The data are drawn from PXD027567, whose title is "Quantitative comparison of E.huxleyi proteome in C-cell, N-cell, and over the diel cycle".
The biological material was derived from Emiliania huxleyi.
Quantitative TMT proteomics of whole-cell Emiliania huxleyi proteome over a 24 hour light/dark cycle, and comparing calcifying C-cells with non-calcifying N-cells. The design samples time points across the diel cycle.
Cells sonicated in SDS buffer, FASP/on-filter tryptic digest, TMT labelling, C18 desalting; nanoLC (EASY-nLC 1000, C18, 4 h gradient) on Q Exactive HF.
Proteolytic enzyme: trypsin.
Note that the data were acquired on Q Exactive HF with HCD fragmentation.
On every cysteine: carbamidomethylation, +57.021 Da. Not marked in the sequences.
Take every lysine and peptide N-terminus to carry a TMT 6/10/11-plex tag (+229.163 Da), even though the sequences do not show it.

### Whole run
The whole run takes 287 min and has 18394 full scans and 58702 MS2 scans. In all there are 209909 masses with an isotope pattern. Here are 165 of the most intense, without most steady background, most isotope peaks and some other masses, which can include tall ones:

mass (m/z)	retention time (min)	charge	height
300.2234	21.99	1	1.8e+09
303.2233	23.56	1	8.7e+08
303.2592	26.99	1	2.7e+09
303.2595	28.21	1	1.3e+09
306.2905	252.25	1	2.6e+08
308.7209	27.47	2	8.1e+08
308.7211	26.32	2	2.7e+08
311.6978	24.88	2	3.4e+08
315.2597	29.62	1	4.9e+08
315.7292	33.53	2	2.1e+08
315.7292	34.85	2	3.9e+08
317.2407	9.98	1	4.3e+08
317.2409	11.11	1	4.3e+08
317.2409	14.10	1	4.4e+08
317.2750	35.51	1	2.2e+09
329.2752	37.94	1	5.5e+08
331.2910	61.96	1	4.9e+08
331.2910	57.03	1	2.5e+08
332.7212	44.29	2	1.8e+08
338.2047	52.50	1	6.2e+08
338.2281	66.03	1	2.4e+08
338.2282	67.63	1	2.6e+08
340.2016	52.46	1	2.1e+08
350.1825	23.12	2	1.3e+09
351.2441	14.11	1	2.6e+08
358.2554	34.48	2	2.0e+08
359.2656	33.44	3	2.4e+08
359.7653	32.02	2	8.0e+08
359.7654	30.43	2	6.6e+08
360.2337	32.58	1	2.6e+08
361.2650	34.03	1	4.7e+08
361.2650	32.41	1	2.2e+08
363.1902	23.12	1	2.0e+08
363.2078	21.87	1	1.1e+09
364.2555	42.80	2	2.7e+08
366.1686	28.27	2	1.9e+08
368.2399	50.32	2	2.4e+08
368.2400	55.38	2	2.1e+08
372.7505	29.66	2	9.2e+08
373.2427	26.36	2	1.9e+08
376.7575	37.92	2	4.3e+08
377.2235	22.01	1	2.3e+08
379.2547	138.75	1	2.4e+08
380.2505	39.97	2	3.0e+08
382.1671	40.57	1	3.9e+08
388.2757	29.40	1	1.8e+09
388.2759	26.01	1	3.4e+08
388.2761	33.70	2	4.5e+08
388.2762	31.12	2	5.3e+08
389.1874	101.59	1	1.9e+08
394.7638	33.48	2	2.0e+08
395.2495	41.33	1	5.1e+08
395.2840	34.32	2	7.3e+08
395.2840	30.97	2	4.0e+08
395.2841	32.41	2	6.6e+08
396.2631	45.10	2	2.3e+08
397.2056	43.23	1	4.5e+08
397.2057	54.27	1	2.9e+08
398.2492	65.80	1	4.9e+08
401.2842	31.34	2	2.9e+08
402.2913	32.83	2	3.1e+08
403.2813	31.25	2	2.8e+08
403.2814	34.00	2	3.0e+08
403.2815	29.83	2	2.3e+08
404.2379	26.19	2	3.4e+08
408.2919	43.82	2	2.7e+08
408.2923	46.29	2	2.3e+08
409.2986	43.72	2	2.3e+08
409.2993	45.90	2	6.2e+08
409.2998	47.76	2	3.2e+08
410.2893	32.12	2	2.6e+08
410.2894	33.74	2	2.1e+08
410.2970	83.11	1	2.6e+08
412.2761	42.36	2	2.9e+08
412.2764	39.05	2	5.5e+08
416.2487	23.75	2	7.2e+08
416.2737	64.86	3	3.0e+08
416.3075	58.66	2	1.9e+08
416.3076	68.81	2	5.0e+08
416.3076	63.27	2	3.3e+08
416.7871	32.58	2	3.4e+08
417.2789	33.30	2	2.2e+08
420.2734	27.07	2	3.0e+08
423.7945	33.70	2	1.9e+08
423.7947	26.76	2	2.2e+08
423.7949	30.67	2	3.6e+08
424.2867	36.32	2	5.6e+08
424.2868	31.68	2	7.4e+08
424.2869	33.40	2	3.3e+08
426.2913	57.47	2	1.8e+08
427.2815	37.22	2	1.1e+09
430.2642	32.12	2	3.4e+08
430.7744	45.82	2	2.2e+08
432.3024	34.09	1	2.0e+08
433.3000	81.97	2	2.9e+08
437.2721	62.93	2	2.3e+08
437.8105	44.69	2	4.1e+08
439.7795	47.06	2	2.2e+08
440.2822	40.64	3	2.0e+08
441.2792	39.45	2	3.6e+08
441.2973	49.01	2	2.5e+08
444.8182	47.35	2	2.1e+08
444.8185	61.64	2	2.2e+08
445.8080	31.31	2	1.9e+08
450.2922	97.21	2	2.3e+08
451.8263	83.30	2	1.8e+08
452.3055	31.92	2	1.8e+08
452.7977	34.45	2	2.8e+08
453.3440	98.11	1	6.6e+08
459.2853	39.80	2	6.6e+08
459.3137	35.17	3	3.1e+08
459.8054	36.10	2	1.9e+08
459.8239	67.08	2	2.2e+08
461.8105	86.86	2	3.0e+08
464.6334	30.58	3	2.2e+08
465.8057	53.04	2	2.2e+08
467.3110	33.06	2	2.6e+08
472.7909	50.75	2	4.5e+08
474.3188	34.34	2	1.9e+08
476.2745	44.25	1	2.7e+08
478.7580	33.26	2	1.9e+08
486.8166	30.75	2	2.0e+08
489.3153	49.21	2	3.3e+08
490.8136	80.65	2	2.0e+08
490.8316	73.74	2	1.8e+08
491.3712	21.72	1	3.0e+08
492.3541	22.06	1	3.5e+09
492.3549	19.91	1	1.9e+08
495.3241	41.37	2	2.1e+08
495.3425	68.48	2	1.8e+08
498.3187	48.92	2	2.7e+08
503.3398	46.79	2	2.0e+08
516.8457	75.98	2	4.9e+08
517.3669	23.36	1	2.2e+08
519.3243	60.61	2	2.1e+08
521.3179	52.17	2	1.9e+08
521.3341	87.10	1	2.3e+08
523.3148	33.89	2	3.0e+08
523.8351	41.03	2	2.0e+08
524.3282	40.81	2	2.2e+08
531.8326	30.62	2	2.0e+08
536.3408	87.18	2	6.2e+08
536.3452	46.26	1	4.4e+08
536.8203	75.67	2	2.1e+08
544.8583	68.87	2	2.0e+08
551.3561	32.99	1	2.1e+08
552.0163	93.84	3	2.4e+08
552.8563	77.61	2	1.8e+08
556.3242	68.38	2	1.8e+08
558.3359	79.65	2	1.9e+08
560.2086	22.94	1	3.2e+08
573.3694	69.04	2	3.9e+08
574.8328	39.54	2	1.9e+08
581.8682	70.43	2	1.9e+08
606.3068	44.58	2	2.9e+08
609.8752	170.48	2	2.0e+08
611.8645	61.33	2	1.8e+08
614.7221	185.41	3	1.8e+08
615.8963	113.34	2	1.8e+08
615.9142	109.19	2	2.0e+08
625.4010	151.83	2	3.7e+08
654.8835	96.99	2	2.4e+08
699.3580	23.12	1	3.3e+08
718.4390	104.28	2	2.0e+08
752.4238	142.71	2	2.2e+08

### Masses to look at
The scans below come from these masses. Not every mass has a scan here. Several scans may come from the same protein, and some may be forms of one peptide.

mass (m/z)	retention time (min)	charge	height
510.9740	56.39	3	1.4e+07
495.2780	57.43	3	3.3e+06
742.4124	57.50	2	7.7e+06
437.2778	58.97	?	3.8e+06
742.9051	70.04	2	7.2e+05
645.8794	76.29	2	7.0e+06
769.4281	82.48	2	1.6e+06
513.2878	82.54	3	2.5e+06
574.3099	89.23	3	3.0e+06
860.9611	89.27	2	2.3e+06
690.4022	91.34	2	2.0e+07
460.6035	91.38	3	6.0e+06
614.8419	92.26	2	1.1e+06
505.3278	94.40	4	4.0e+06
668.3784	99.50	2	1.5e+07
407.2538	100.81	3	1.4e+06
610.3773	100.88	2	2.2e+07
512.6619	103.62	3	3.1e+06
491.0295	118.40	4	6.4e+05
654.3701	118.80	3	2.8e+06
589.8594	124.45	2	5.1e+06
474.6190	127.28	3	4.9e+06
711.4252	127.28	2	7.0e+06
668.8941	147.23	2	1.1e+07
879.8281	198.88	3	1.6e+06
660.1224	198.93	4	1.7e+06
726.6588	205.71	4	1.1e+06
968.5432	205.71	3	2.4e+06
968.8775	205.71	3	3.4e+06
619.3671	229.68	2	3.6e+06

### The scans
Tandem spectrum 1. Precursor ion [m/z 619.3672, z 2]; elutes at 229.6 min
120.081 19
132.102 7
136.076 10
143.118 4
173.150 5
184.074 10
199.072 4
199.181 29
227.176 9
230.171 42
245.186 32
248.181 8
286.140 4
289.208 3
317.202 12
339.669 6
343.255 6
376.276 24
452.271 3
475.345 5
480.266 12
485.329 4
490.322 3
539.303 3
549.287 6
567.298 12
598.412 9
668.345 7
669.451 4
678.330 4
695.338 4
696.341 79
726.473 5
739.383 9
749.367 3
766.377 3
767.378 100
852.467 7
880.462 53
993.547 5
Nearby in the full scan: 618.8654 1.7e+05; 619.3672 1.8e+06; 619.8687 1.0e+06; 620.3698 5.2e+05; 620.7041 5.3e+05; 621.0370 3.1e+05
Hits:
1) SYSEALLLL | almost certain
Protein: Large ribosomal subunit protein uL22c (rpl22, Q4G360)
Peak annotations: 767.378 b5 | 696.341 b4 | 880.462 b6 | 230.171 cleaved tag | 245.186 y2 | 480.266 b2 | 317.202 b1 | 567.298 b3 | 136.076 imm(Y) | 739.383 a5 | 227.176 y2-H2O | 852.467 a6 | 668.345 a4 | 132.102 y1 | 549.287 b3-H2O | 993.547 b7 | 678.330 b4-H2O | 749.367 b5-H2O | 539.303 a3 | 289.208 a1 | 452.271 a2

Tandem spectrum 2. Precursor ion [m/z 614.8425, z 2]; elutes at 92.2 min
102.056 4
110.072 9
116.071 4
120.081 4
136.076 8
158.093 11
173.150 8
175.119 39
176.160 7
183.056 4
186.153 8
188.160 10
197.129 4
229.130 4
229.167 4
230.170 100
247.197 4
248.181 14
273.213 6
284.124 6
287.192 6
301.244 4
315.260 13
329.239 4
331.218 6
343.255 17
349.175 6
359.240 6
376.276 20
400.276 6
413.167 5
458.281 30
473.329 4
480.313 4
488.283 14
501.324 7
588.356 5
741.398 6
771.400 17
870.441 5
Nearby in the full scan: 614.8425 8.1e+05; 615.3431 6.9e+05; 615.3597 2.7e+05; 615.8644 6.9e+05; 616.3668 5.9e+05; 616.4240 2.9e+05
Hits:
1) IDPADEIAR | almost certain
Protein: Uncharacterized protein (EHUX00137_LOCUS37698, A0A7S3WZ88)
Peak annotations: 230.170 cleaved tag | 175.119 y1 | 458.281 b2 | 343.255 b1 | 771.400 y7 | 488.283 y4 | 315.260 a1 | 158.093 y1-NH3 | 284.124 int. DPA | 359.240 y3 | 741.398 b5 | 870.441 b6 | 413.167 int. PADE | 102.056 imm(E) | 229.130 y2-NH3

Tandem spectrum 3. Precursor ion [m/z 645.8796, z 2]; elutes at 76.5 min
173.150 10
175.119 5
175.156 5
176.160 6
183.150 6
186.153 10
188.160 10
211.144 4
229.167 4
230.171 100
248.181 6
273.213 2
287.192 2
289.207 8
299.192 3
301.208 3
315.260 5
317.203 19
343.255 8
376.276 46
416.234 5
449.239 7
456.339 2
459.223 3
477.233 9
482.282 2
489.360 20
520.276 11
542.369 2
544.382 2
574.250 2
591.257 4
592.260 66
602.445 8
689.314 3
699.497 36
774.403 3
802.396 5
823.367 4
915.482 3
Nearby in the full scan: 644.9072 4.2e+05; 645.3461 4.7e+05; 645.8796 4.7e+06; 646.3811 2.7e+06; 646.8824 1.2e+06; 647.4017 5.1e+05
Hits:
1) SCDPIIK | almost certain
Protein: Large ribosomal subunit protein uL22c (rpl22, Q4G360)
Peak annotations: 230.171 cleaved tag | 592.260 b3 | 376.276 y1 | 699.497 y4 | 489.360 y2 | 317.203 b1 | 477.233 b2 | 289.207 a1 | 602.445 y3 | 449.239 a2 | 183.150 int. PI-CO | 802.396 b5 | 211.144 int. PI | 915.482 b6 | 774.403 a5 | 689.314 b4 | 459.223 b2-H2O | 574.250 b3-H2O

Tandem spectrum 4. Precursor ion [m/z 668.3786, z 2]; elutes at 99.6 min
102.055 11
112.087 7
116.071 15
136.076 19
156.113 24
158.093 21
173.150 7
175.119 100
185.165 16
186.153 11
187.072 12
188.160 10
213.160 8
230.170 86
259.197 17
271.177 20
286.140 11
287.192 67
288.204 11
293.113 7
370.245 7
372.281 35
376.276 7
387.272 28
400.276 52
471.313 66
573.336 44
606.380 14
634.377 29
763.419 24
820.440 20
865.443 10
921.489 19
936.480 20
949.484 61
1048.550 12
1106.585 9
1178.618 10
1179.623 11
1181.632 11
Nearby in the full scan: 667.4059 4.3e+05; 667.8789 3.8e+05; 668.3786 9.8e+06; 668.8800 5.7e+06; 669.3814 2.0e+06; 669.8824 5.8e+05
Hits:
1) GIAYEGEVIR | almost certain
Protein: Large ribosomal subunit protein uL6c (rpl6, Q4G353)
Peak annotations: 175.119 y1 | 230.170 cleaved tag | 287.192 b1 | 471.313 b3 | 949.484 b7 | 400.276 b2 | 573.336 y5 | 372.281 a2 | 634.377 b4 | 387.272 y3 | 763.419 b5 | 158.093 y1-NH3 | 271.177 y2-NH3 | 936.480 y8 | 820.440 b6 | 921.489 a7 | 136.076 imm(Y) | 259.197 a1 | 185.165 int. VI-CO | 606.380 a4 | 1048.550 b8 | 187.072 int. EG | 286.140 int. GEV | 288.204 y2 | 102.055 imm(E) | 865.443 y7 | 213.160 int. VI | 293.113 int. YE | 112.087 imm(R-NH3) | 370.245 y3-NH3

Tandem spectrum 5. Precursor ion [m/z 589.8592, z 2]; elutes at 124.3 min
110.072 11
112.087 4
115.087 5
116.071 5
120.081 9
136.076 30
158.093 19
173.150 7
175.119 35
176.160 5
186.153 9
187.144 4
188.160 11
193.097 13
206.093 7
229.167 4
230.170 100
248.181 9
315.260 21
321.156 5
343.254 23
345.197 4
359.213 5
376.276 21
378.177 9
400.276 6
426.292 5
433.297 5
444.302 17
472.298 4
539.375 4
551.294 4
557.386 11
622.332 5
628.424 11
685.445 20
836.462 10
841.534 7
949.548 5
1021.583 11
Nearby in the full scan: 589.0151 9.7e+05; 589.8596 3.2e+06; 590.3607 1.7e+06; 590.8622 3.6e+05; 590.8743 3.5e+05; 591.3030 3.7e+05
Hits:
1) LTIAGVGYR | almost certain
Protein: Large ribosomal subunit protein uL6c (rpl6, Q4G353)
Peak annotations: 230.170 cleaved tag | 175.119 y1 | 136.076 imm(Y) | 343.254 b1 | 315.260 a1 | 685.445 b5 | 158.093 y1-NH3 | 444.302 b2 | 628.424 b4 | 557.386 b3 | 836.462 y8 | 378.177 y3-NH3 | 841.534 b7 | 622.332 y6 | 321.156 y2-NH3 | 426.292 b2-H2O | 551.294 y5 | 112.087 imm(R-NH3) | 539.375 b3-H2O

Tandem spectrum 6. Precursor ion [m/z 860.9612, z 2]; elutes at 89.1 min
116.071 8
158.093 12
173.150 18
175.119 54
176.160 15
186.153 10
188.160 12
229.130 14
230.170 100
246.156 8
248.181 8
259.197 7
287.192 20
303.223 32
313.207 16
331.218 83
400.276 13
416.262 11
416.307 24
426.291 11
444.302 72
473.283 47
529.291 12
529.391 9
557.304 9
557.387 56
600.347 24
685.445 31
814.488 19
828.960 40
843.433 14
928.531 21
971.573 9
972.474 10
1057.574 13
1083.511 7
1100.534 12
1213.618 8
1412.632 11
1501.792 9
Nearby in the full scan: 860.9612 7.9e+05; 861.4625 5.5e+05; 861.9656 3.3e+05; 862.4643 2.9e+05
Hits:
1) TLLQENETM(+15.99)AVAR | almost certain
Protein: Large ribosomal subunit protein uL22c (rpl22, Q4G360)
Peak annotations: 230.170 cleaved tag | 331.218 b1 | 444.302 b2 | 557.387 b3 | 175.119 y1 | 828.960 parent-CH4SO²⁺ | 303.223 a1 | 685.445 b4 | 600.347 y6-CH4SO | 416.307 a2 | 928.531 b6 | 814.488 b5 | 229.130 y2-NH3 | 843.433 y8-CH4SO | 1057.574 b7 | 158.093 y1-NH3 | 1100.534 y10-CH4SO | 416.262 y4 | 426.291 b2-H2O | 972.474 y9-CH4SO | 529.391 a3 | 246.156 y2 | 1213.618 y11-CH4SO

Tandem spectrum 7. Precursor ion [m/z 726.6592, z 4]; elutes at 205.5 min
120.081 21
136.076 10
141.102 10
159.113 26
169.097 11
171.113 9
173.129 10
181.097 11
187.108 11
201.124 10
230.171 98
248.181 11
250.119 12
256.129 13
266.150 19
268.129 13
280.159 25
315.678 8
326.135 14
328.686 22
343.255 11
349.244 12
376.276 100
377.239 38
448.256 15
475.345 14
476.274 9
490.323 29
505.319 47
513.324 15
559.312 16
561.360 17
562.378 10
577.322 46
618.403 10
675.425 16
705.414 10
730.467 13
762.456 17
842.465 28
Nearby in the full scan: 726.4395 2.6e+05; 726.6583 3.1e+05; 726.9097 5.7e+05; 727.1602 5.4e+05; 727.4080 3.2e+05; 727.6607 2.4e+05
Hits:
1) M(+15.99)VTPPALSVSVESPTSITVSGLEK | highly likely
Protein: Large ribosomal subunit protein uL6c (rpl6, Q4G353)
Peak annotations: 376.276 y1 | 230.171 cleaved tag | 505.319 y2 | 577.322 b3 | 842.465 b6 | 266.150 int. PPA | 762.456 y5 | 559.312 b3-H2O | 675.425 y4 | 513.324 b3-CH4SO | 618.403 y3 | 476.274 b2

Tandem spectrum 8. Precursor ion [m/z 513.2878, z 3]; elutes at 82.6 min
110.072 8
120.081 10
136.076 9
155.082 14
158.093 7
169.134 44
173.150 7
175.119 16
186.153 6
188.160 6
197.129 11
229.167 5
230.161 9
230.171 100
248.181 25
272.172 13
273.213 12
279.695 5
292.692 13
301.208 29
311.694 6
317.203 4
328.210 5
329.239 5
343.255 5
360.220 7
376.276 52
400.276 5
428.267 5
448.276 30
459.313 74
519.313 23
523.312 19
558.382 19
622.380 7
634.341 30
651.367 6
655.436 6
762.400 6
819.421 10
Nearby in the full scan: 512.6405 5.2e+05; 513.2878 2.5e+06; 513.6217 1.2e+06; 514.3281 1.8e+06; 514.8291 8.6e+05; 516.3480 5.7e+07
Hits:
1) AFADQGPVM(+15.99)K | almost certain
Protein: Large ribosomal subunit protein uL22c (rpl22, Q4G360)
Peak annotations: 230.171 cleaved tag | 459.313 y2-CH4SO | 376.276 y1 | 634.341 b4 | 448.276 b2 | 301.208 b1 | 519.313 b3 | 523.312 y2 | 558.382 y3-CH4SO | 273.213 a1 | 819.421 b6 | 120.081 imm(F) | 360.220 y4²⁺ | 622.380 y3 | 655.436 y4-CH4SO | 311.694 y3²⁺ | 762.400 b5 | 279.695 y3-CH4SO²⁺

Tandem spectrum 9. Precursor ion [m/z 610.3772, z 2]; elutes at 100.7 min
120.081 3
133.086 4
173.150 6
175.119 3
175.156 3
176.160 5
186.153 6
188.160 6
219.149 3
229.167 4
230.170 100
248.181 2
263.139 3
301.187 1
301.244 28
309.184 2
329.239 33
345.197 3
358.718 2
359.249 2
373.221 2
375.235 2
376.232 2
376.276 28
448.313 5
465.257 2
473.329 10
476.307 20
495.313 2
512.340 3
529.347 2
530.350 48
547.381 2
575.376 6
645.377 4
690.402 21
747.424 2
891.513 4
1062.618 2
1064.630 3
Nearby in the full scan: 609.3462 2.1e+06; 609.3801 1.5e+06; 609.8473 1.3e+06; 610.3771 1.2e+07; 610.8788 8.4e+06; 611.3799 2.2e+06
Hits:
1) VFVDGPK | almost certain
Protein: Large ribosomal subunit protein uL6c (rpl6, Q4G353)
Peak annotations: 230.170 cleaved tag | 530.350 y3 | 329.239 b1 | 376.276 y1 | 301.244 a1 | 690.402 b4 | 476.307 b2 | 473.329 y2 | 575.376 b3 | 448.313 a2 | 891.513 y6 | 645.377 y4 | 120.081 imm(F) | 512.340 y3-H2O | 547.381 a3 | 747.424 b5 | 359.249 y1-NH3

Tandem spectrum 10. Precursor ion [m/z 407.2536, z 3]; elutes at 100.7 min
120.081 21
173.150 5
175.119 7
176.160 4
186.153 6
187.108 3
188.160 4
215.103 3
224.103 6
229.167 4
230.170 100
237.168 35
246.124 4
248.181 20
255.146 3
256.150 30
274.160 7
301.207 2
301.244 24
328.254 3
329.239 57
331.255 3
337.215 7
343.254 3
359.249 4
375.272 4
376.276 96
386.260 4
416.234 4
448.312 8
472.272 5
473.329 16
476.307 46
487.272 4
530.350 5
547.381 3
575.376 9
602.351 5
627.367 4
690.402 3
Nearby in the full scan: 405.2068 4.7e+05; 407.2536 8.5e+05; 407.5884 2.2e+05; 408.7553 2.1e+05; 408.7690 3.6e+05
Same neutral mass as scan 9, at another charge and at about the same time. Shared peaks include that scan's b1, b2, b3, b4, y1, y2 and y3.
Hits:
1) VFVDGPK | almost certain
Protein: Large ribosomal subunit protein uL6c (rpl6, Q4G353)
Peak annotations: 230.170 cleaved tag | 376.276 y1 | 329.239 b1 | 476.307 b2 | 237.168 y2²⁺ | 301.244 a1 | 120.081 imm(F) | 473.329 y2 | 575.376 b3 | 448.312 a2 | 530.350 y3 | 627.367 y4-H2O | 359.249 y1-NH3 | 547.381 a3 | 215.103 int. VD | 187.108 int. VD-CO | 690.402 b4

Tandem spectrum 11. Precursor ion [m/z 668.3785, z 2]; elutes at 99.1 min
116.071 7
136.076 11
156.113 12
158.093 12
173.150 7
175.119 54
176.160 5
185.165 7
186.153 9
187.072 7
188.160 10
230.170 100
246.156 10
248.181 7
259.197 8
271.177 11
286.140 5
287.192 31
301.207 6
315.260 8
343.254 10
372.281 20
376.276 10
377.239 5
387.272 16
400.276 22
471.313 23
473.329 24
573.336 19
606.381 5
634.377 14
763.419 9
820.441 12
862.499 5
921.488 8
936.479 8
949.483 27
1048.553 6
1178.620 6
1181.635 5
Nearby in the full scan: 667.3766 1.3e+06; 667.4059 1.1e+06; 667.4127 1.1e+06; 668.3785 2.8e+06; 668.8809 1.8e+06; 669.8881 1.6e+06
The same precursor as scan 4. Shared peaks include that scan's b5, b6, b7, b8, y1, y3, y5 and y8.
Hits:
1) GIAYEGEVIR | almost certain
Protein: Large ribosomal subunit protein uL6c (rpl6, Q4G353)
Peak annotations: 230.170 cleaved tag | 175.119 y1 | 287.192 b1 | 949.483 b7 | 471.313 b3 | 400.276 b2 | 372.281 a2 | 573.336 y5 | 387.272 y3 | 634.377 b4 | 158.093 y1-NH3 | 820.441 b6 | 136.076 imm(Y) | 271.177 y2-NH3 | 763.419 b5 | 921.488 a7 | 259.197 a1 | 936.479 y8 | 187.072 int. EG | 1048.553 b8 | 286.140 int. GEV | 606.381 a4

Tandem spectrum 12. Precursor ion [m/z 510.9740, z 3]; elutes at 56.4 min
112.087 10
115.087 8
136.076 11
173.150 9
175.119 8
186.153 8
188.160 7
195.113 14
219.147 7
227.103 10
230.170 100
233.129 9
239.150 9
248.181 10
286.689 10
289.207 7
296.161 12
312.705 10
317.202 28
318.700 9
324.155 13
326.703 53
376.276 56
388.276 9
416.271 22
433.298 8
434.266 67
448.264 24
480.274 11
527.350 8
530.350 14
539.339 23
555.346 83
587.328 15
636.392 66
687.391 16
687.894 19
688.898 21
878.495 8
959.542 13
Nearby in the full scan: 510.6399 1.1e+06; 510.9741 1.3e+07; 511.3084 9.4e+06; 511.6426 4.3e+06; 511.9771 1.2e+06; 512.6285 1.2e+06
Hits:
1) SVRPPEPYK | almost certain
Protein: Large ribosomal subunit protein uL6c (rpl6, Q4G353)
Peak annotations: 230.170 cleaved tag | 555.346 b3-NH3 | 636.392 y3 | 376.276 y1 | 326.703 b4-NH3²⁺ | 317.202 b1 | 448.264 b6²⁺ | 539.339 y2 | 416.271 b2 | 195.113 int. PP | 959.542 y6 | 324.155 int. PPE | 136.076 imm(Y) | 480.274 y6²⁺ | 286.689 b3²⁺ | 112.087 imm(R-NH3) | 227.103 int. PE | 388.276 a2 | 318.700 y3²⁺ | 878.495 b6-NH3 | 289.207 a1

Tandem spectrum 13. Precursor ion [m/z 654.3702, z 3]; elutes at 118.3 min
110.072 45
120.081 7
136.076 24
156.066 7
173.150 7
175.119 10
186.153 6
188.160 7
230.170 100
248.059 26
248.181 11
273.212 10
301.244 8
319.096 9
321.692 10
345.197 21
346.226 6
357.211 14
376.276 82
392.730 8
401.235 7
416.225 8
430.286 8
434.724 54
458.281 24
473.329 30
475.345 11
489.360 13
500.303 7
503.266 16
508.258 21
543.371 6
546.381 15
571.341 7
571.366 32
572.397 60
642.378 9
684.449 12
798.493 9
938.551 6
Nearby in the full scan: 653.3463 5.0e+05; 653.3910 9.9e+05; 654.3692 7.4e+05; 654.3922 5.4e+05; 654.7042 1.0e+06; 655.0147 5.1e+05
Hits:
1) DLILNM(+15.99)GYSHPVK | almost certain
Protein: Large ribosomal subunit protein uL6c (rpl6, Q4G353)
Peak annotations: 230.170 cleaved tag | 376.276 y1 | 572.397 y3 | 110.072 imm(H) | 571.366 b3 | 458.281 b2 | 136.076 imm(Y) | 345.197 b1 | 684.449 b4 | 475.345 y2 | 798.493 b5 | 430.286 a2 | 543.371 a3 | 938.551 b7-CH4SO

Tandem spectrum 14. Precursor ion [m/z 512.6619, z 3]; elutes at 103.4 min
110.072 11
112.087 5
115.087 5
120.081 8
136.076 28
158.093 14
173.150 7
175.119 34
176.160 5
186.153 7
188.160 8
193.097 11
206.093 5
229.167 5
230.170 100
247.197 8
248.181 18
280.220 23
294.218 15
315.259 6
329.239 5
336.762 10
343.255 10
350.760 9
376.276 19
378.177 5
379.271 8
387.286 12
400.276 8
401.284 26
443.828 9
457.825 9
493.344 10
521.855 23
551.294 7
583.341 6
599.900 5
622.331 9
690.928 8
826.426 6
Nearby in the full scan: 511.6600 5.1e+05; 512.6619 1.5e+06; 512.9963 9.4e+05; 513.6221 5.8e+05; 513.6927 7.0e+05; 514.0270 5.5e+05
Compared with scan 5, the neutral mass is about 357.26 Da heavier. Shared peaks include scan 5's y1, y5 and y6.
Hits:
1) KLTIAGVGYR | almost certain
Protein: Large ribosomal subunit protein uL6c (rpl6, Q4G353)
Peak annotations: 230.170 cleaved tag | 175.119 y1 | 136.076 imm(Y) | 401.284 b3²⁺ | 521.855 b6²⁺ | 294.218 b1²⁺ | 158.093 y1-NH3 | 493.344 b5²⁺ | 622.331 y6 | 457.825 b4²⁺ | 350.760 b2²⁺ | 551.294 y5 | 112.087 imm(R-NH3) | 599.900 b8²⁺ | 378.177 y3-NH3

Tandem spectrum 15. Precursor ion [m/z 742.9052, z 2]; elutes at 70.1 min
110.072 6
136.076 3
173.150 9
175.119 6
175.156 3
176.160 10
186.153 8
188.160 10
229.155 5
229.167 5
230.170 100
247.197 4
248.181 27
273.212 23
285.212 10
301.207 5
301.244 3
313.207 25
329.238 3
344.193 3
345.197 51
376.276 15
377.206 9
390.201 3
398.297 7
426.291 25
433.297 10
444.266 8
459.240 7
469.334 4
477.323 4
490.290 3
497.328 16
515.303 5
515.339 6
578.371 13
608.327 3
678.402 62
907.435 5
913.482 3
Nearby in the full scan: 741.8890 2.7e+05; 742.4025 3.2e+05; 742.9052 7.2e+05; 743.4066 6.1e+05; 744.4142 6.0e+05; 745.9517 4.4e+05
Hits:
1) N(+0.98)NLGYDTTK | almost certain
Protein: Large ribosomal subunit protein uL22c (rpl22, Q4G360)
Peak annotations: 230.170 cleaved tag | 345.197 b1 | 376.276 y1 | 578.371 y3 | 459.240 b2 | 907.435 b6 | 477.323 y2 | 913.482 y6 | 136.076 imm(Y)

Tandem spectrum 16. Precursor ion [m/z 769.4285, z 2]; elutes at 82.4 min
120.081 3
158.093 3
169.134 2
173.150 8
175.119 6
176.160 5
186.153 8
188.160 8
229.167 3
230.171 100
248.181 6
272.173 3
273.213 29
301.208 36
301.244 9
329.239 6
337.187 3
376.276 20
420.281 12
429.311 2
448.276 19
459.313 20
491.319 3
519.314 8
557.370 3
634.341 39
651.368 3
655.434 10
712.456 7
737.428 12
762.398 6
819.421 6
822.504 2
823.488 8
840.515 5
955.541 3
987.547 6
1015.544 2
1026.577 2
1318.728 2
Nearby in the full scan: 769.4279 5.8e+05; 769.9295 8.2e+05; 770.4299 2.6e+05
Same neutral mass as scan 8, in a different charge state and at about the same time. The peaks in common include that scan's b1, b2, b3, b4, b5, b6 and y1.
Hits:
1) AFADQGPVM(+15.99)K | almost certain
Protein: Large ribosomal subunit protein uL22c (rpl22, Q4G360)
Peak annotations: 230.171 cleaved tag | 634.341 b4 | 301.208 b1 | 273.213 a1 | 376.276 y1 | 459.313 y2-CH4SO | 448.276 b2 | 420.281 a2 | 737.428 parent-CH4SO²⁺ | 655.434 y4-CH4SO | 519.314 b3 | 712.456 y5-CH4SO | 987.547 a8 | 819.421 b6 | 762.398 b5 | 840.515 y6-CH4SO | 120.081 imm(F) | 491.319 a3 | 955.541 y7-CH4SO | 1026.577 y8-CH4SO | 1015.544 b8

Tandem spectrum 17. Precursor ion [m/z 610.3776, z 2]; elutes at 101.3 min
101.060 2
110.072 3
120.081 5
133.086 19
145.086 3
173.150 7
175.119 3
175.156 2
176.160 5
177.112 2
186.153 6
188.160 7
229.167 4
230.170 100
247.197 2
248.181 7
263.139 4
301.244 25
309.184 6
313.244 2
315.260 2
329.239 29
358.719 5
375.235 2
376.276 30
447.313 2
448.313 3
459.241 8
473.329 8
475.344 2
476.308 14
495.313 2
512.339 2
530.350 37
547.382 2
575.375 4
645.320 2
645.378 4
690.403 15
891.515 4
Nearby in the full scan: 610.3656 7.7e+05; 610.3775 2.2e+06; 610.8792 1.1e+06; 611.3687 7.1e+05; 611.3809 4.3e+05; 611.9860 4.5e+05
Same precursor as scan 9. The peaks in common include scan 9's b2, b3, b4, y1, y2, y3, y4 and y6.
Hits:
1) VFVDGPK | almost certain
Protein: Large ribosomal subunit protein uL6c (rpl6, Q4G353)
Peak annotations: 230.170 cleaved tag | 530.350 y3 | 376.276 y1 | 329.239 b1 | 301.244 a1 | 690.403 b4 | 476.308 b2 | 473.329 y2 | 120.081 imm(F) | 575.375 b3 | 645.378 y4 | 891.515 y6 | 448.313 a2 | 512.339 y3-H2O | 547.382 a3

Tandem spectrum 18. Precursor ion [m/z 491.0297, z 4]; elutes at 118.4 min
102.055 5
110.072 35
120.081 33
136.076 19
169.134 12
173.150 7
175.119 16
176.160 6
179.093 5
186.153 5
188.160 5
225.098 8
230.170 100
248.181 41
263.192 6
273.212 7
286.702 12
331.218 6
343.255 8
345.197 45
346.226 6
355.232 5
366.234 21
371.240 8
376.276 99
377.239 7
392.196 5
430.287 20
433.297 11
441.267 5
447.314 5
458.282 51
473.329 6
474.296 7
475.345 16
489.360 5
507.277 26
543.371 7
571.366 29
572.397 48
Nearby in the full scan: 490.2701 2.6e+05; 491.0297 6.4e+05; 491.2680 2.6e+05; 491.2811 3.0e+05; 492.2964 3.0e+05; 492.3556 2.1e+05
Same neutral mass as scan 13, in a different charge state and at about the same time. Shared peaks include scan 13's b1, b2, b3, y1, y2 and y3.
Hits:
1) DLILNM(+15.99)GYSHPVK | almost certain
Protein: Large ribosomal subunit protein uL6c (rpl6, Q4G353)
Peak annotations: 230.170 cleaved tag | 376.276 y1 | 458.282 b2 | 572.397 y3 | 345.197 b1 | 110.072 imm(H) | 571.366 b3 | 430.287 a2 | 136.076 imm(Y) | 475.345 y2 | 286.702 y3²⁺ | 225.098 int. SH | 543.371 a3 | 355.232 y4²⁺

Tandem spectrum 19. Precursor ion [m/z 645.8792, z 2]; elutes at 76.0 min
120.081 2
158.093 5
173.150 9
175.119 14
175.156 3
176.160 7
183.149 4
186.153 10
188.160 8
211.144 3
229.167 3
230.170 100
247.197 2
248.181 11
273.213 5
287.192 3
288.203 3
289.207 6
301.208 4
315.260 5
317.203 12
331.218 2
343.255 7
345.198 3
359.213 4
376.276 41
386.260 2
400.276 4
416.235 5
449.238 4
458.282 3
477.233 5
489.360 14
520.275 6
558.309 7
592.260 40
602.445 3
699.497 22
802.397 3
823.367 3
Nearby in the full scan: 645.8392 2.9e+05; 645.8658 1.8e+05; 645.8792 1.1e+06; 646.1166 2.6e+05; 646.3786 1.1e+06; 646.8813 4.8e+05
Same precursor as scan 3. Recurring here: that scan's b1, b2, b3, b5, y1, y2, y3 and y4.
Hits:
1) SCDPIIK | almost certain
Protein: Large ribosomal subunit protein uL22c (rpl22, Q4G360)
Peak annotations: 230.170 cleaved tag | 376.276 y1 | 592.260 b3 | 699.497 y4 | 489.360 y2 | 317.203 b1 | 289.207 a1 | 477.233 b2 | 449.238 a2 | 802.397 b5 | 602.445 y3

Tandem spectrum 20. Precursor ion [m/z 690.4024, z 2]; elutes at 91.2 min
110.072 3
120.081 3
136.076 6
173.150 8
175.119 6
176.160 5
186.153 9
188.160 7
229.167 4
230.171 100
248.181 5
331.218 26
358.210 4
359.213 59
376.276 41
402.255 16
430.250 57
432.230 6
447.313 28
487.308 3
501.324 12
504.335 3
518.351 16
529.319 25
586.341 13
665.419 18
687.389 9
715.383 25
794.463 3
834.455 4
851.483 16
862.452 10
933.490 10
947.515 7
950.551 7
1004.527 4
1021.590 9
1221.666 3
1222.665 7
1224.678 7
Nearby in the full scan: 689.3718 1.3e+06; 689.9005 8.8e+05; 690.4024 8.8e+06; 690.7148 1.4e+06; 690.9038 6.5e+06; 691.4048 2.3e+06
Hits:
1) EAVGEFAAK | almost certain
Protein: Large ribosomal subunit protein uL6c (rpl6, Q4G353)
Peak annotations: 230.171 cleaved tag | 359.213 b1 | 430.250 b2 | 376.276 y1 | 447.313 y2 | 331.218 a1 | 529.319 b3 | 715.383 b5 | 665.419 y4 | 518.351 y3 | 402.255 a2 | 851.483 y6 | 586.341 b4 | 501.324 a3 | 933.490 b7 | 862.452 b6 | 1021.590 y8 | 687.389 a5 | 950.551 y7 | 834.455 y6-NH3 | 1004.527 b8 | 120.081 imm(F) | 794.463 y5

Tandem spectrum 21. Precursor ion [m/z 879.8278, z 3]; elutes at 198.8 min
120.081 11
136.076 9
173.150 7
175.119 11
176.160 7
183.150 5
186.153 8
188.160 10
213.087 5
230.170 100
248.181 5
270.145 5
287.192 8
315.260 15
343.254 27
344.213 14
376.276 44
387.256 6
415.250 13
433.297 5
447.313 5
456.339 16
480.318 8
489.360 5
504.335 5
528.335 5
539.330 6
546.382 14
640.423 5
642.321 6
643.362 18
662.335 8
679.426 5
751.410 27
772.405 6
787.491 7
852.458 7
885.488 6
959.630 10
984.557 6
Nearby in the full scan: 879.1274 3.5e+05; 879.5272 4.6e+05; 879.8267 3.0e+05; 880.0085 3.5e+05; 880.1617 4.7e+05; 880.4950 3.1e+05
Hits:
1) ILPSFICCTIDEPEKK | highly likely
Protein: Large ribosomal subunit protein uL6c (rpl6, Q4G353)
Peak annotations: 230.170 cleaved tag | 376.276 y1 | 343.254 b1 | 456.339 b2 | 315.260 a1 | 120.081 imm(F) | 959.630 y4 | 480.318 y4²⁺ | 787.491 b5 | 640.423 b4

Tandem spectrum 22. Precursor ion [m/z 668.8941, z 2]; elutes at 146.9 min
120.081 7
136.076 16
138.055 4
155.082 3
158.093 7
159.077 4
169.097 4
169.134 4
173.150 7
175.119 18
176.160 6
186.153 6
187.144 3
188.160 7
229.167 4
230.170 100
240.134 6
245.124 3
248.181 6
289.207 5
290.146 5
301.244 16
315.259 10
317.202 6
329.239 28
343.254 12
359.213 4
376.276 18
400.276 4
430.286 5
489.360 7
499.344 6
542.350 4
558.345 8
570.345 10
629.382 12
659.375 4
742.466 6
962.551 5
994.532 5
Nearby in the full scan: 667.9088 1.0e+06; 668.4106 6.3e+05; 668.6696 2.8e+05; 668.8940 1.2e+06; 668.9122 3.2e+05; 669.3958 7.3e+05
Hits:
1) LSQALYGLSR | almost certain
Protein: Large ribosomal subunit protein uL6c (rpl6, Q4G353)
Peak annotations: 230.170 cleaved tag | 175.119 y1 | 136.076 imm(Y) | 343.254 b1 | 629.382 b4 | 315.259 a1 | 558.345 b3 | 158.093 y1-NH3 | 742.466 b5 | 430.286 b2 | 994.532 y9 | 962.551 b7 | 245.124 y2-NH3

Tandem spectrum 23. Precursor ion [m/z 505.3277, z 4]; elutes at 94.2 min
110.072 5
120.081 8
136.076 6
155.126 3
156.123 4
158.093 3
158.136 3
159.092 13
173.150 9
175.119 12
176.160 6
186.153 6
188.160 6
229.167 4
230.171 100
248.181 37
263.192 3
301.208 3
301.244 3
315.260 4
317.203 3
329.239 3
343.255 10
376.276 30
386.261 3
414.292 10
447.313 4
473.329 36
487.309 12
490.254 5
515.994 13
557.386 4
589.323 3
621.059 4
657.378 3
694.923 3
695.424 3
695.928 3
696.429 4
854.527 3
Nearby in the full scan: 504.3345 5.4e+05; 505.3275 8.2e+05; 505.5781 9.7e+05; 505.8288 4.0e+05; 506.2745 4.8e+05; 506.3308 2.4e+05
Hits: no reliable match

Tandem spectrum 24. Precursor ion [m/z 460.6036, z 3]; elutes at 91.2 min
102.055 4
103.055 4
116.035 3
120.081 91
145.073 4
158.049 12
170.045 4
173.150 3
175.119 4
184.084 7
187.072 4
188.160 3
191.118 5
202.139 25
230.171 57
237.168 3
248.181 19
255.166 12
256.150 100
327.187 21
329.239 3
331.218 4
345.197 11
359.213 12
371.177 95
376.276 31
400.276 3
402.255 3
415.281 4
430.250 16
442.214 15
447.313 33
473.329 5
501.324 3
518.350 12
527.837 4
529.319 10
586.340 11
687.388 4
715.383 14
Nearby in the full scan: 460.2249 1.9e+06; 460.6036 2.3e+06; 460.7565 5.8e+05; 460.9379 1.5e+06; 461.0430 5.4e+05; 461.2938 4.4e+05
The same neutral mass as scan 20, in a different charge state and at about the same time. The peaks in common include scan 20's b1, b2, b3, b4, b5, y1, y2 and y3.
Hits:
1) EAVGEFAAK | almost certain
Protein: Large ribosomal subunit protein uL6c (rpl6, Q4G353)
Peak annotations: 120.081 imm(F) | 230.171 cleaved tag | 447.313 y2 | 376.276 y1 | 430.250 b2 | 715.383 b5 | 359.213 b1 | 518.350 y3 | 586.340 b4 | 529.319 b3 | 687.388 a5 | 331.218 a1 | 102.055 imm(E) | 402.255 a2 | 501.324 a3

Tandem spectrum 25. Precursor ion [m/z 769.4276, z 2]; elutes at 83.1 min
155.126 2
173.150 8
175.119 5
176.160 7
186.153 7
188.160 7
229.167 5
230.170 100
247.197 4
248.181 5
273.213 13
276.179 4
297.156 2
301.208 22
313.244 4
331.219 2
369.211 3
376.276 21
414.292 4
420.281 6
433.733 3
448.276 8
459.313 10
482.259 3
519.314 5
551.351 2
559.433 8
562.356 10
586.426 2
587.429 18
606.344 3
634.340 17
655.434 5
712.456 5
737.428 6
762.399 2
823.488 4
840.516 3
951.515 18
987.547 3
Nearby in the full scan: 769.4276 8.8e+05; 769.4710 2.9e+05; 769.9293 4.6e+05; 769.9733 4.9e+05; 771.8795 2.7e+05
The same neutral mass as scan 8, in a different charge state and at about the same time. The peaks in common include scan 8's b1, b2, b3, b4, b5 and y1.
Hits:
1) AFADQGPVM(+15.99)K | almost certain
Protein: Large ribosomal subunit protein uL22c (rpl22, Q4G360)
Peak annotations: 230.170 cleaved tag | 301.208 b1 | 376.276 y1 | 634.340 b4 | 273.213 a1 | 459.313 y2-CH4SO | 448.276 b2 | 737.428 parent-CH4SO²⁺ | 420.281 a2 | 655.434 y4-CH4SO | 519.314 b3 | 712.456 y5-CH4SO | 606.344 a4 | 840.516 y6-CH4SO | 762.399 b5

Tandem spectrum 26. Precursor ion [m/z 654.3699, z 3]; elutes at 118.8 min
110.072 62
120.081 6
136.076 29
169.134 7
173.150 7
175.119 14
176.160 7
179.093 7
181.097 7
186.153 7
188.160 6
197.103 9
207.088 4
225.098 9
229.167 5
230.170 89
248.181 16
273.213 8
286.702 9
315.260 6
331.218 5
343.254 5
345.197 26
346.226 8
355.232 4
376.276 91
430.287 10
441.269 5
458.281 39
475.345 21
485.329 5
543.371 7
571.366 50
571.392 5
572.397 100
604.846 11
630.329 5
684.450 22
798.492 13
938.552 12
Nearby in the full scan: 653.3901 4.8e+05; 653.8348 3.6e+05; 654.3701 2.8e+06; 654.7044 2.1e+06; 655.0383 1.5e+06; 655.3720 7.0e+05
The same precursor as scan 13. Recurring here: scan 13's b1, b2, b3, b4, b5, y1, y2 and y3.
Hits:
1) DLILNM(+15.99)GYSHPVK | almost certain
Protein: Large ribosomal subunit protein uL6c (rpl6, Q4G353)
Peak annotations: 572.397 y3 | 376.276 y1 | 230.170 cleaved tag | 110.072 imm(H) | 571.366 b3 | 458.281 b2 | 136.076 imm(Y) | 345.197 b1 | 684.450 b4 | 475.345 y2 | 798.492 b5 | 938.552 b7-CH4SO | 430.287 a2 | 286.702 y3²⁺ | 197.103 int. SH-CO | 225.098 int. SH | 543.371 a3 | 630.329 y9-H2O²⁺ | 355.232 y4²⁺ | 207.088 int. SH-H2O

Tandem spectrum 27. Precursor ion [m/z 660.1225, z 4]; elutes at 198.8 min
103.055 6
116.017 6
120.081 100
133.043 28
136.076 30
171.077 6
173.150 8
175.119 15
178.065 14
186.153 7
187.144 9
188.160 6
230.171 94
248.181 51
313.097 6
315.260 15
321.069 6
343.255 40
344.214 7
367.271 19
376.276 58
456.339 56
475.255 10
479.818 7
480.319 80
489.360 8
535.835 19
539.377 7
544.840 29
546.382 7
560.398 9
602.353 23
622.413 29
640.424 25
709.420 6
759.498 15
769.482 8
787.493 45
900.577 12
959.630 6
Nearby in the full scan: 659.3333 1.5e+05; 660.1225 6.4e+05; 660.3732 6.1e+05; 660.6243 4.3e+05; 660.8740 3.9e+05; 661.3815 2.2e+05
The same neutral mass as scan 21, at another charge and at about the same time. The peaks in common include that scan's b1, b2, b4, b5, y1, y4 and y4²⁺.
Hits:
1) ILPSFICCTIDEPEKK | almost certain
Protein: Large ribosomal subunit protein uL6c (rpl6, Q4G353)
Peak annotations: 120.081 imm(F) | 230.171 cleaved tag | 480.319 y4²⁺ | 376.276 y1 | 456.339 b2 | 787.493 b5 | 343.255 b1 | 544.840 y5²⁺ | 622.413 b4-H2O | 133.043 imm(C(cam)) | 640.424 b4 | 602.353 y6²⁺ | 535.835 y5-H2O²⁺ | 367.271 y2²⁺ | 315.260 a1 | 759.498 a5 | 900.577 b6 | 769.482 b5-H2O | 709.420 y8²⁺ | 959.630 y4 | 321.069 int. CC

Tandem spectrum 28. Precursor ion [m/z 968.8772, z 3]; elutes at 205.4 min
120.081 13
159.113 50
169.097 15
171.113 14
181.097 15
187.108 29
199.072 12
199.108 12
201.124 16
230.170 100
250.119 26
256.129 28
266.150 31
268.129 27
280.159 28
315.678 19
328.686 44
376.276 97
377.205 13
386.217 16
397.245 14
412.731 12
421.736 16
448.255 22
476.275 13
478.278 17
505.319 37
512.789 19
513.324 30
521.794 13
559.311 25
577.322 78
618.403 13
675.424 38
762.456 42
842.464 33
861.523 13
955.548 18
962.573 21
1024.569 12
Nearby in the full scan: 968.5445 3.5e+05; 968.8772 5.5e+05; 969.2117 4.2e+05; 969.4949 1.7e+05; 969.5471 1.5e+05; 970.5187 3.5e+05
Hits:
1) M(+15.99)VTPPALSVSVESPTSITVSGLEK picked at isotope +1 | almost certain
Protein: Large ribosomal subunit protein uL6c (rpl6, Q4G353)
Peak annotations: 230.170 cleaved tag | 376.276 y1 | 577.322 b3 | 159.113 int. SV-CO | 762.456 y5 | 675.424 y4 | 505.319 y2 | 842.464 b6 | 266.150 int. PPA | 513.324 b3-CH4SO | 187.108 int. SV | 559.311 b3-H2O | 962.573 y7 | 955.548 b7 | 201.124 int. VT | 181.097 int. TP-H2O | 169.097 int. PA | 171.113 int. GL | 618.403 y3 | 476.275 b2 | 377.205 b1 | 861.523 y6 | 199.108 int. TP | 1024.569 b8-H2O

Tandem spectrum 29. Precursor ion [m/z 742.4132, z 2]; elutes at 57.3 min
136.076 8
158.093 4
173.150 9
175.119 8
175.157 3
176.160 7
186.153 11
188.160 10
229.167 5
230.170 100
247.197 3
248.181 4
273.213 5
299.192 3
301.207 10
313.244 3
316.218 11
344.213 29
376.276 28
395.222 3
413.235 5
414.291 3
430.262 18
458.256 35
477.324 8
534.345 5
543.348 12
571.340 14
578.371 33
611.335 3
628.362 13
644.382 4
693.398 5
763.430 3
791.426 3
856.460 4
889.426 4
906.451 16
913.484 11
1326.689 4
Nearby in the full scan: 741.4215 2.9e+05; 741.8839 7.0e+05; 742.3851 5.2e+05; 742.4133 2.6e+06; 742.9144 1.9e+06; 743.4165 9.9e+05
Relative to scan 15, this peptide measures about 0.98 Da lighter. Shared peaks include scan 15's y1, y2, y3 and y6. Shifted by that mass: scan 15's b1 to 344.213, b2 to 458.256, b6 to 906.451.
Hits:
1) NNLGYDTTK | almost certain
Protein: Large ribosomal subunit protein uL22c (rpl22, Q4G360)
Peak annotations: 230.170 cleaved tag | 458.256 b2 | 578.371 y3 | 344.213 b1 | 376.276 y1 | 430.262 a2 | 906.451 b6 | 571.340 b3 | 628.362 b4 | 543.348 a3 | 913.484 y6 | 316.218 a1 | 136.076 imm(Y) | 477.324 y2 | 693.398 y4 | 889.426 b6-NH3 | 856.460 y5 | 791.426 b5 | 763.430 a5 | 611.335 b4-NH3

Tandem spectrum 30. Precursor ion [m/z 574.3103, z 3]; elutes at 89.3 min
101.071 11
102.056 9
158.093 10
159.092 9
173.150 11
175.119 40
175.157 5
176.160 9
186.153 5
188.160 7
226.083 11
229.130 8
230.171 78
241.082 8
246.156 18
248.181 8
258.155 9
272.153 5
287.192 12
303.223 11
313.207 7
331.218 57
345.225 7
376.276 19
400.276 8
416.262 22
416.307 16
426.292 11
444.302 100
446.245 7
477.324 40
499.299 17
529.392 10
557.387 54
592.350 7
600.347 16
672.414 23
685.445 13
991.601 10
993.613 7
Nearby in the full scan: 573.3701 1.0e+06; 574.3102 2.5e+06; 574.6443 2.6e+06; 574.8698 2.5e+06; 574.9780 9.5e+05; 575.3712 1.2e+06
The same neutral mass as scan 6, at another charge and at about the same time. Recurring here: that scan's b1, b2, b3, b4, y1, y2 and y4.
Hits:
1) TLLQENETM(+15.99)AVAR | almost certain
Protein: Large ribosomal subunit protein uL22c (rpl22, Q4G360)
Peak annotations: 444.302 b2 | 230.171 cleaved tag | 331.218 b1 | 557.387 b3 | 175.119 y1 | 416.262 y4 | 246.156 y2 | 499.299 y5-CH4SO | 416.307 a2 | 600.347 y6-CH4SO | 685.445 b4 | 303.223 a1 | 426.292 b2-H2O | 101.071 imm(Q) | 529.392 a3 | 158.093 y1-NH3 | 102.056 imm(E) | 229.130 y2-NH3 | 345.225 y3

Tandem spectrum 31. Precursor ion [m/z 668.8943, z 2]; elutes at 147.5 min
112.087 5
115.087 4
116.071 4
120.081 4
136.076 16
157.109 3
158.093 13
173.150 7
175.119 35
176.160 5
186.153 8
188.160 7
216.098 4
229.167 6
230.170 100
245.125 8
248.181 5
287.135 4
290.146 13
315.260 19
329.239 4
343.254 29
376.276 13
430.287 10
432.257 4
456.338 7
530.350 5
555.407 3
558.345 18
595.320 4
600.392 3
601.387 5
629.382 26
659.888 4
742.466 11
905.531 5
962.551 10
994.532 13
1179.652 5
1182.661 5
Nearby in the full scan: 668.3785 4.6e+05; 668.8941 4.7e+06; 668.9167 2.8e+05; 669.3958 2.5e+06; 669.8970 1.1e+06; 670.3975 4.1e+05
The same precursor as scan 22. Recurring here: scan 22's b1, b2, b3, b4, b5, b7, y1 and y9.
Hits:
1) LSQALYGLSR | almost certain
Protein: Large ribosomal subunit protein uL6c (rpl6, Q4G353)
Peak annotations: 230.170 cleaved tag | 175.119 y1 | 343.254 b1 | 629.382 b4 | 315.260 a1 | 558.345 b3 | 136.076 imm(Y) | 158.093 y1-NH3 | 994.532 y9 | 742.466 b5 | 962.551 b7 | 430.287 b2 | 245.125 y2-NH3 | 530.350 a3 | 601.387 a4 | 905.531 b6 | 112.087 imm(R-NH3) | 216.098 int. SQ | 432.257 y4 | 659.888 parent-H2O²⁺ | 287.135 int. SQA | 595.320 y5 | 157.109 y1-H2O

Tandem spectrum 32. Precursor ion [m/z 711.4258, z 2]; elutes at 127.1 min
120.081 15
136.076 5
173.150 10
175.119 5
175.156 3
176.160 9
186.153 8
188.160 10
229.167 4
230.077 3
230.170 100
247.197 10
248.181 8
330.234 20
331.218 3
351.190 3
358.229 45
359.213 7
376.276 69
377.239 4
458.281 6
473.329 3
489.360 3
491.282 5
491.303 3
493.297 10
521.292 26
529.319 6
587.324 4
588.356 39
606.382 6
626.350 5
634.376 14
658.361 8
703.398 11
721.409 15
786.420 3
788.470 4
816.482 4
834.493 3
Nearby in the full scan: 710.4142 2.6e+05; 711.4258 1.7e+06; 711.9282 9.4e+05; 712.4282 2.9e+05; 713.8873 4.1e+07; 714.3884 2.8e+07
Hits:
1) QYISIPDK | almost certain
Protein: Large ribosomal subunit protein uL6c (rpl6, Q4G353)
Peak annotations: 230.170 cleaved tag | 376.276 y1 | 358.229 b1 | 588.356 y3 | 521.292 b2 | 330.234 a1 | 721.409 b4 | 634.376 b3 | 703.398 b4-H2O | 493.297 a2 | 606.382 a3 | 136.076 imm(Y) | 788.470 y5 | 816.482 b5-H2O | 834.493 b5 | 491.303 y2

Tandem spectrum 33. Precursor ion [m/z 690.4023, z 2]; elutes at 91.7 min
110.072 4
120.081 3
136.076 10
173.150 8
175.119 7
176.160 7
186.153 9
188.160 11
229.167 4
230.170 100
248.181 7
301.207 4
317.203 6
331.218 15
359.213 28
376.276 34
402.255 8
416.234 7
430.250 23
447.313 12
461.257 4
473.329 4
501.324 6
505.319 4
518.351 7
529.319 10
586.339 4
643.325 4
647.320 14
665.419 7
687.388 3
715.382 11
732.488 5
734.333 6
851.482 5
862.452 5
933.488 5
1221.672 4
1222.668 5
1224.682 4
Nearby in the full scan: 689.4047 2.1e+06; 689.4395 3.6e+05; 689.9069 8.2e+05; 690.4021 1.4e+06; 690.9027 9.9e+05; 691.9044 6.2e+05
The same precursor as scan 20. Recurring here: scan 20's b5, b6, b7, y1, y2, y3, y4 and y6.
Hits:
1) EAVGEFAAK | almost certain
Protein: Large ribosomal subunit protein uL6c (rpl6, Q4G353)
Peak annotations: 230.170 cleaved tag | 376.276 y1 | 359.213 b1 | 430.250 b2 | 331.218 a1 | 447.313 y2 | 715.382 b5 | 529.319 b3 | 402.255 a2 | 665.419 y4 | 518.351 y3 | 501.324 a3 | 862.452 b6 | 851.482 y6 | 933.488 b7 | 586.339 b4 | 120.081 imm(F) | 687.388 a5

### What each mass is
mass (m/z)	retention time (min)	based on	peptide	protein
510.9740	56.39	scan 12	SVRPPEPYK	rpl6
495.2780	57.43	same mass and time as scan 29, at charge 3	NNLGYDTTK	rpl22
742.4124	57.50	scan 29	NNLGYDTTK	rpl22
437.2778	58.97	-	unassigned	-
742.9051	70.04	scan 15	N(+0.98)NLGYDTTK	rpl22
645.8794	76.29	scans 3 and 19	SCDPIIK	rpl22
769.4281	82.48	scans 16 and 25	AFADQGPVM(+15.99)K	rpl22
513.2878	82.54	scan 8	AFADQGPVM(+15.99)K	rpl22
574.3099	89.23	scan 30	TLLQENETM(+15.99)AVAR	rpl22
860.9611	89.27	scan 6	TLLQENETM(+15.99)AVAR	rpl22
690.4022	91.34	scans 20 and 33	EAVGEFAAK	rpl6
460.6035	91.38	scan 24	EAVGEFAAK	rpl6
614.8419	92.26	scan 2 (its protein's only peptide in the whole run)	IDPADEIAR	Uncharacterized protein (A0A7S3WZ88) (rests on one peptide)
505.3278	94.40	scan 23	unassigned	-
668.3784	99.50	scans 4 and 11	GIAYEGEVIR	rpl6
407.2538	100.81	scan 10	VFVDGPK	rpl6
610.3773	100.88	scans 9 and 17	VFVDGPK	rpl6
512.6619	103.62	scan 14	KLTIAGVGYR	rpl6
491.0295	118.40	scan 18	DLILNM(+15.99)GYSHPVK	rpl6
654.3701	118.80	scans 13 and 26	DLILNM(+15.99)GYSHPVK	rpl6
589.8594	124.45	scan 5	LTIAGVGYR	rpl6
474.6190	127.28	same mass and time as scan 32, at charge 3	QYISIPDK	rpl6
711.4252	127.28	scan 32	QYISIPDK	rpl6
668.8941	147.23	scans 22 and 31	LSQALYGLSR	rpl6
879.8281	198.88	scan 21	ILPSFICCTIDEPEKK	rpl6
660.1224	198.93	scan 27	ILPSFICCTIDEPEKK	rpl6
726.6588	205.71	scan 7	M(+15.99)VTPPALSVSVESPTSITVSGLEK	rpl6
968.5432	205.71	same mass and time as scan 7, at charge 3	M(+15.99)VTPPALSVSVESPTSITVSGLEK	rpl6
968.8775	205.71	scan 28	M(+15.99)VTPPALSVSVESPTSITVSGLEK picked at isotope +1	rpl6
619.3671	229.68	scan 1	SYSEALLLL	rpl22

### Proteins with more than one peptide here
- Scans 1, 3, 6, 8, 15, 16, 19, 25, 29 and 30: 5 peptides of Large ribosomal subunit protein uL22c (rpl22, Q4G360). These scans cover residues 4-16, 36-44, 51-57, 68-76 and 82-91 of its 117 residues.
- Scans 4, 5, 7, 9, 10, 11, 12, 13, 14, 17, 18, 20, 21, 22, 24, 26, 27, 28, 31, 32 and 33: 11 peptides of Large ribosomal subunit protein uL6c (rpl6, Q4G353). These scans cover residues 7-14, 24-30, 36-51, 62-71, 88-97, 104-149, 152-160 and 163-172 of its 181 residues.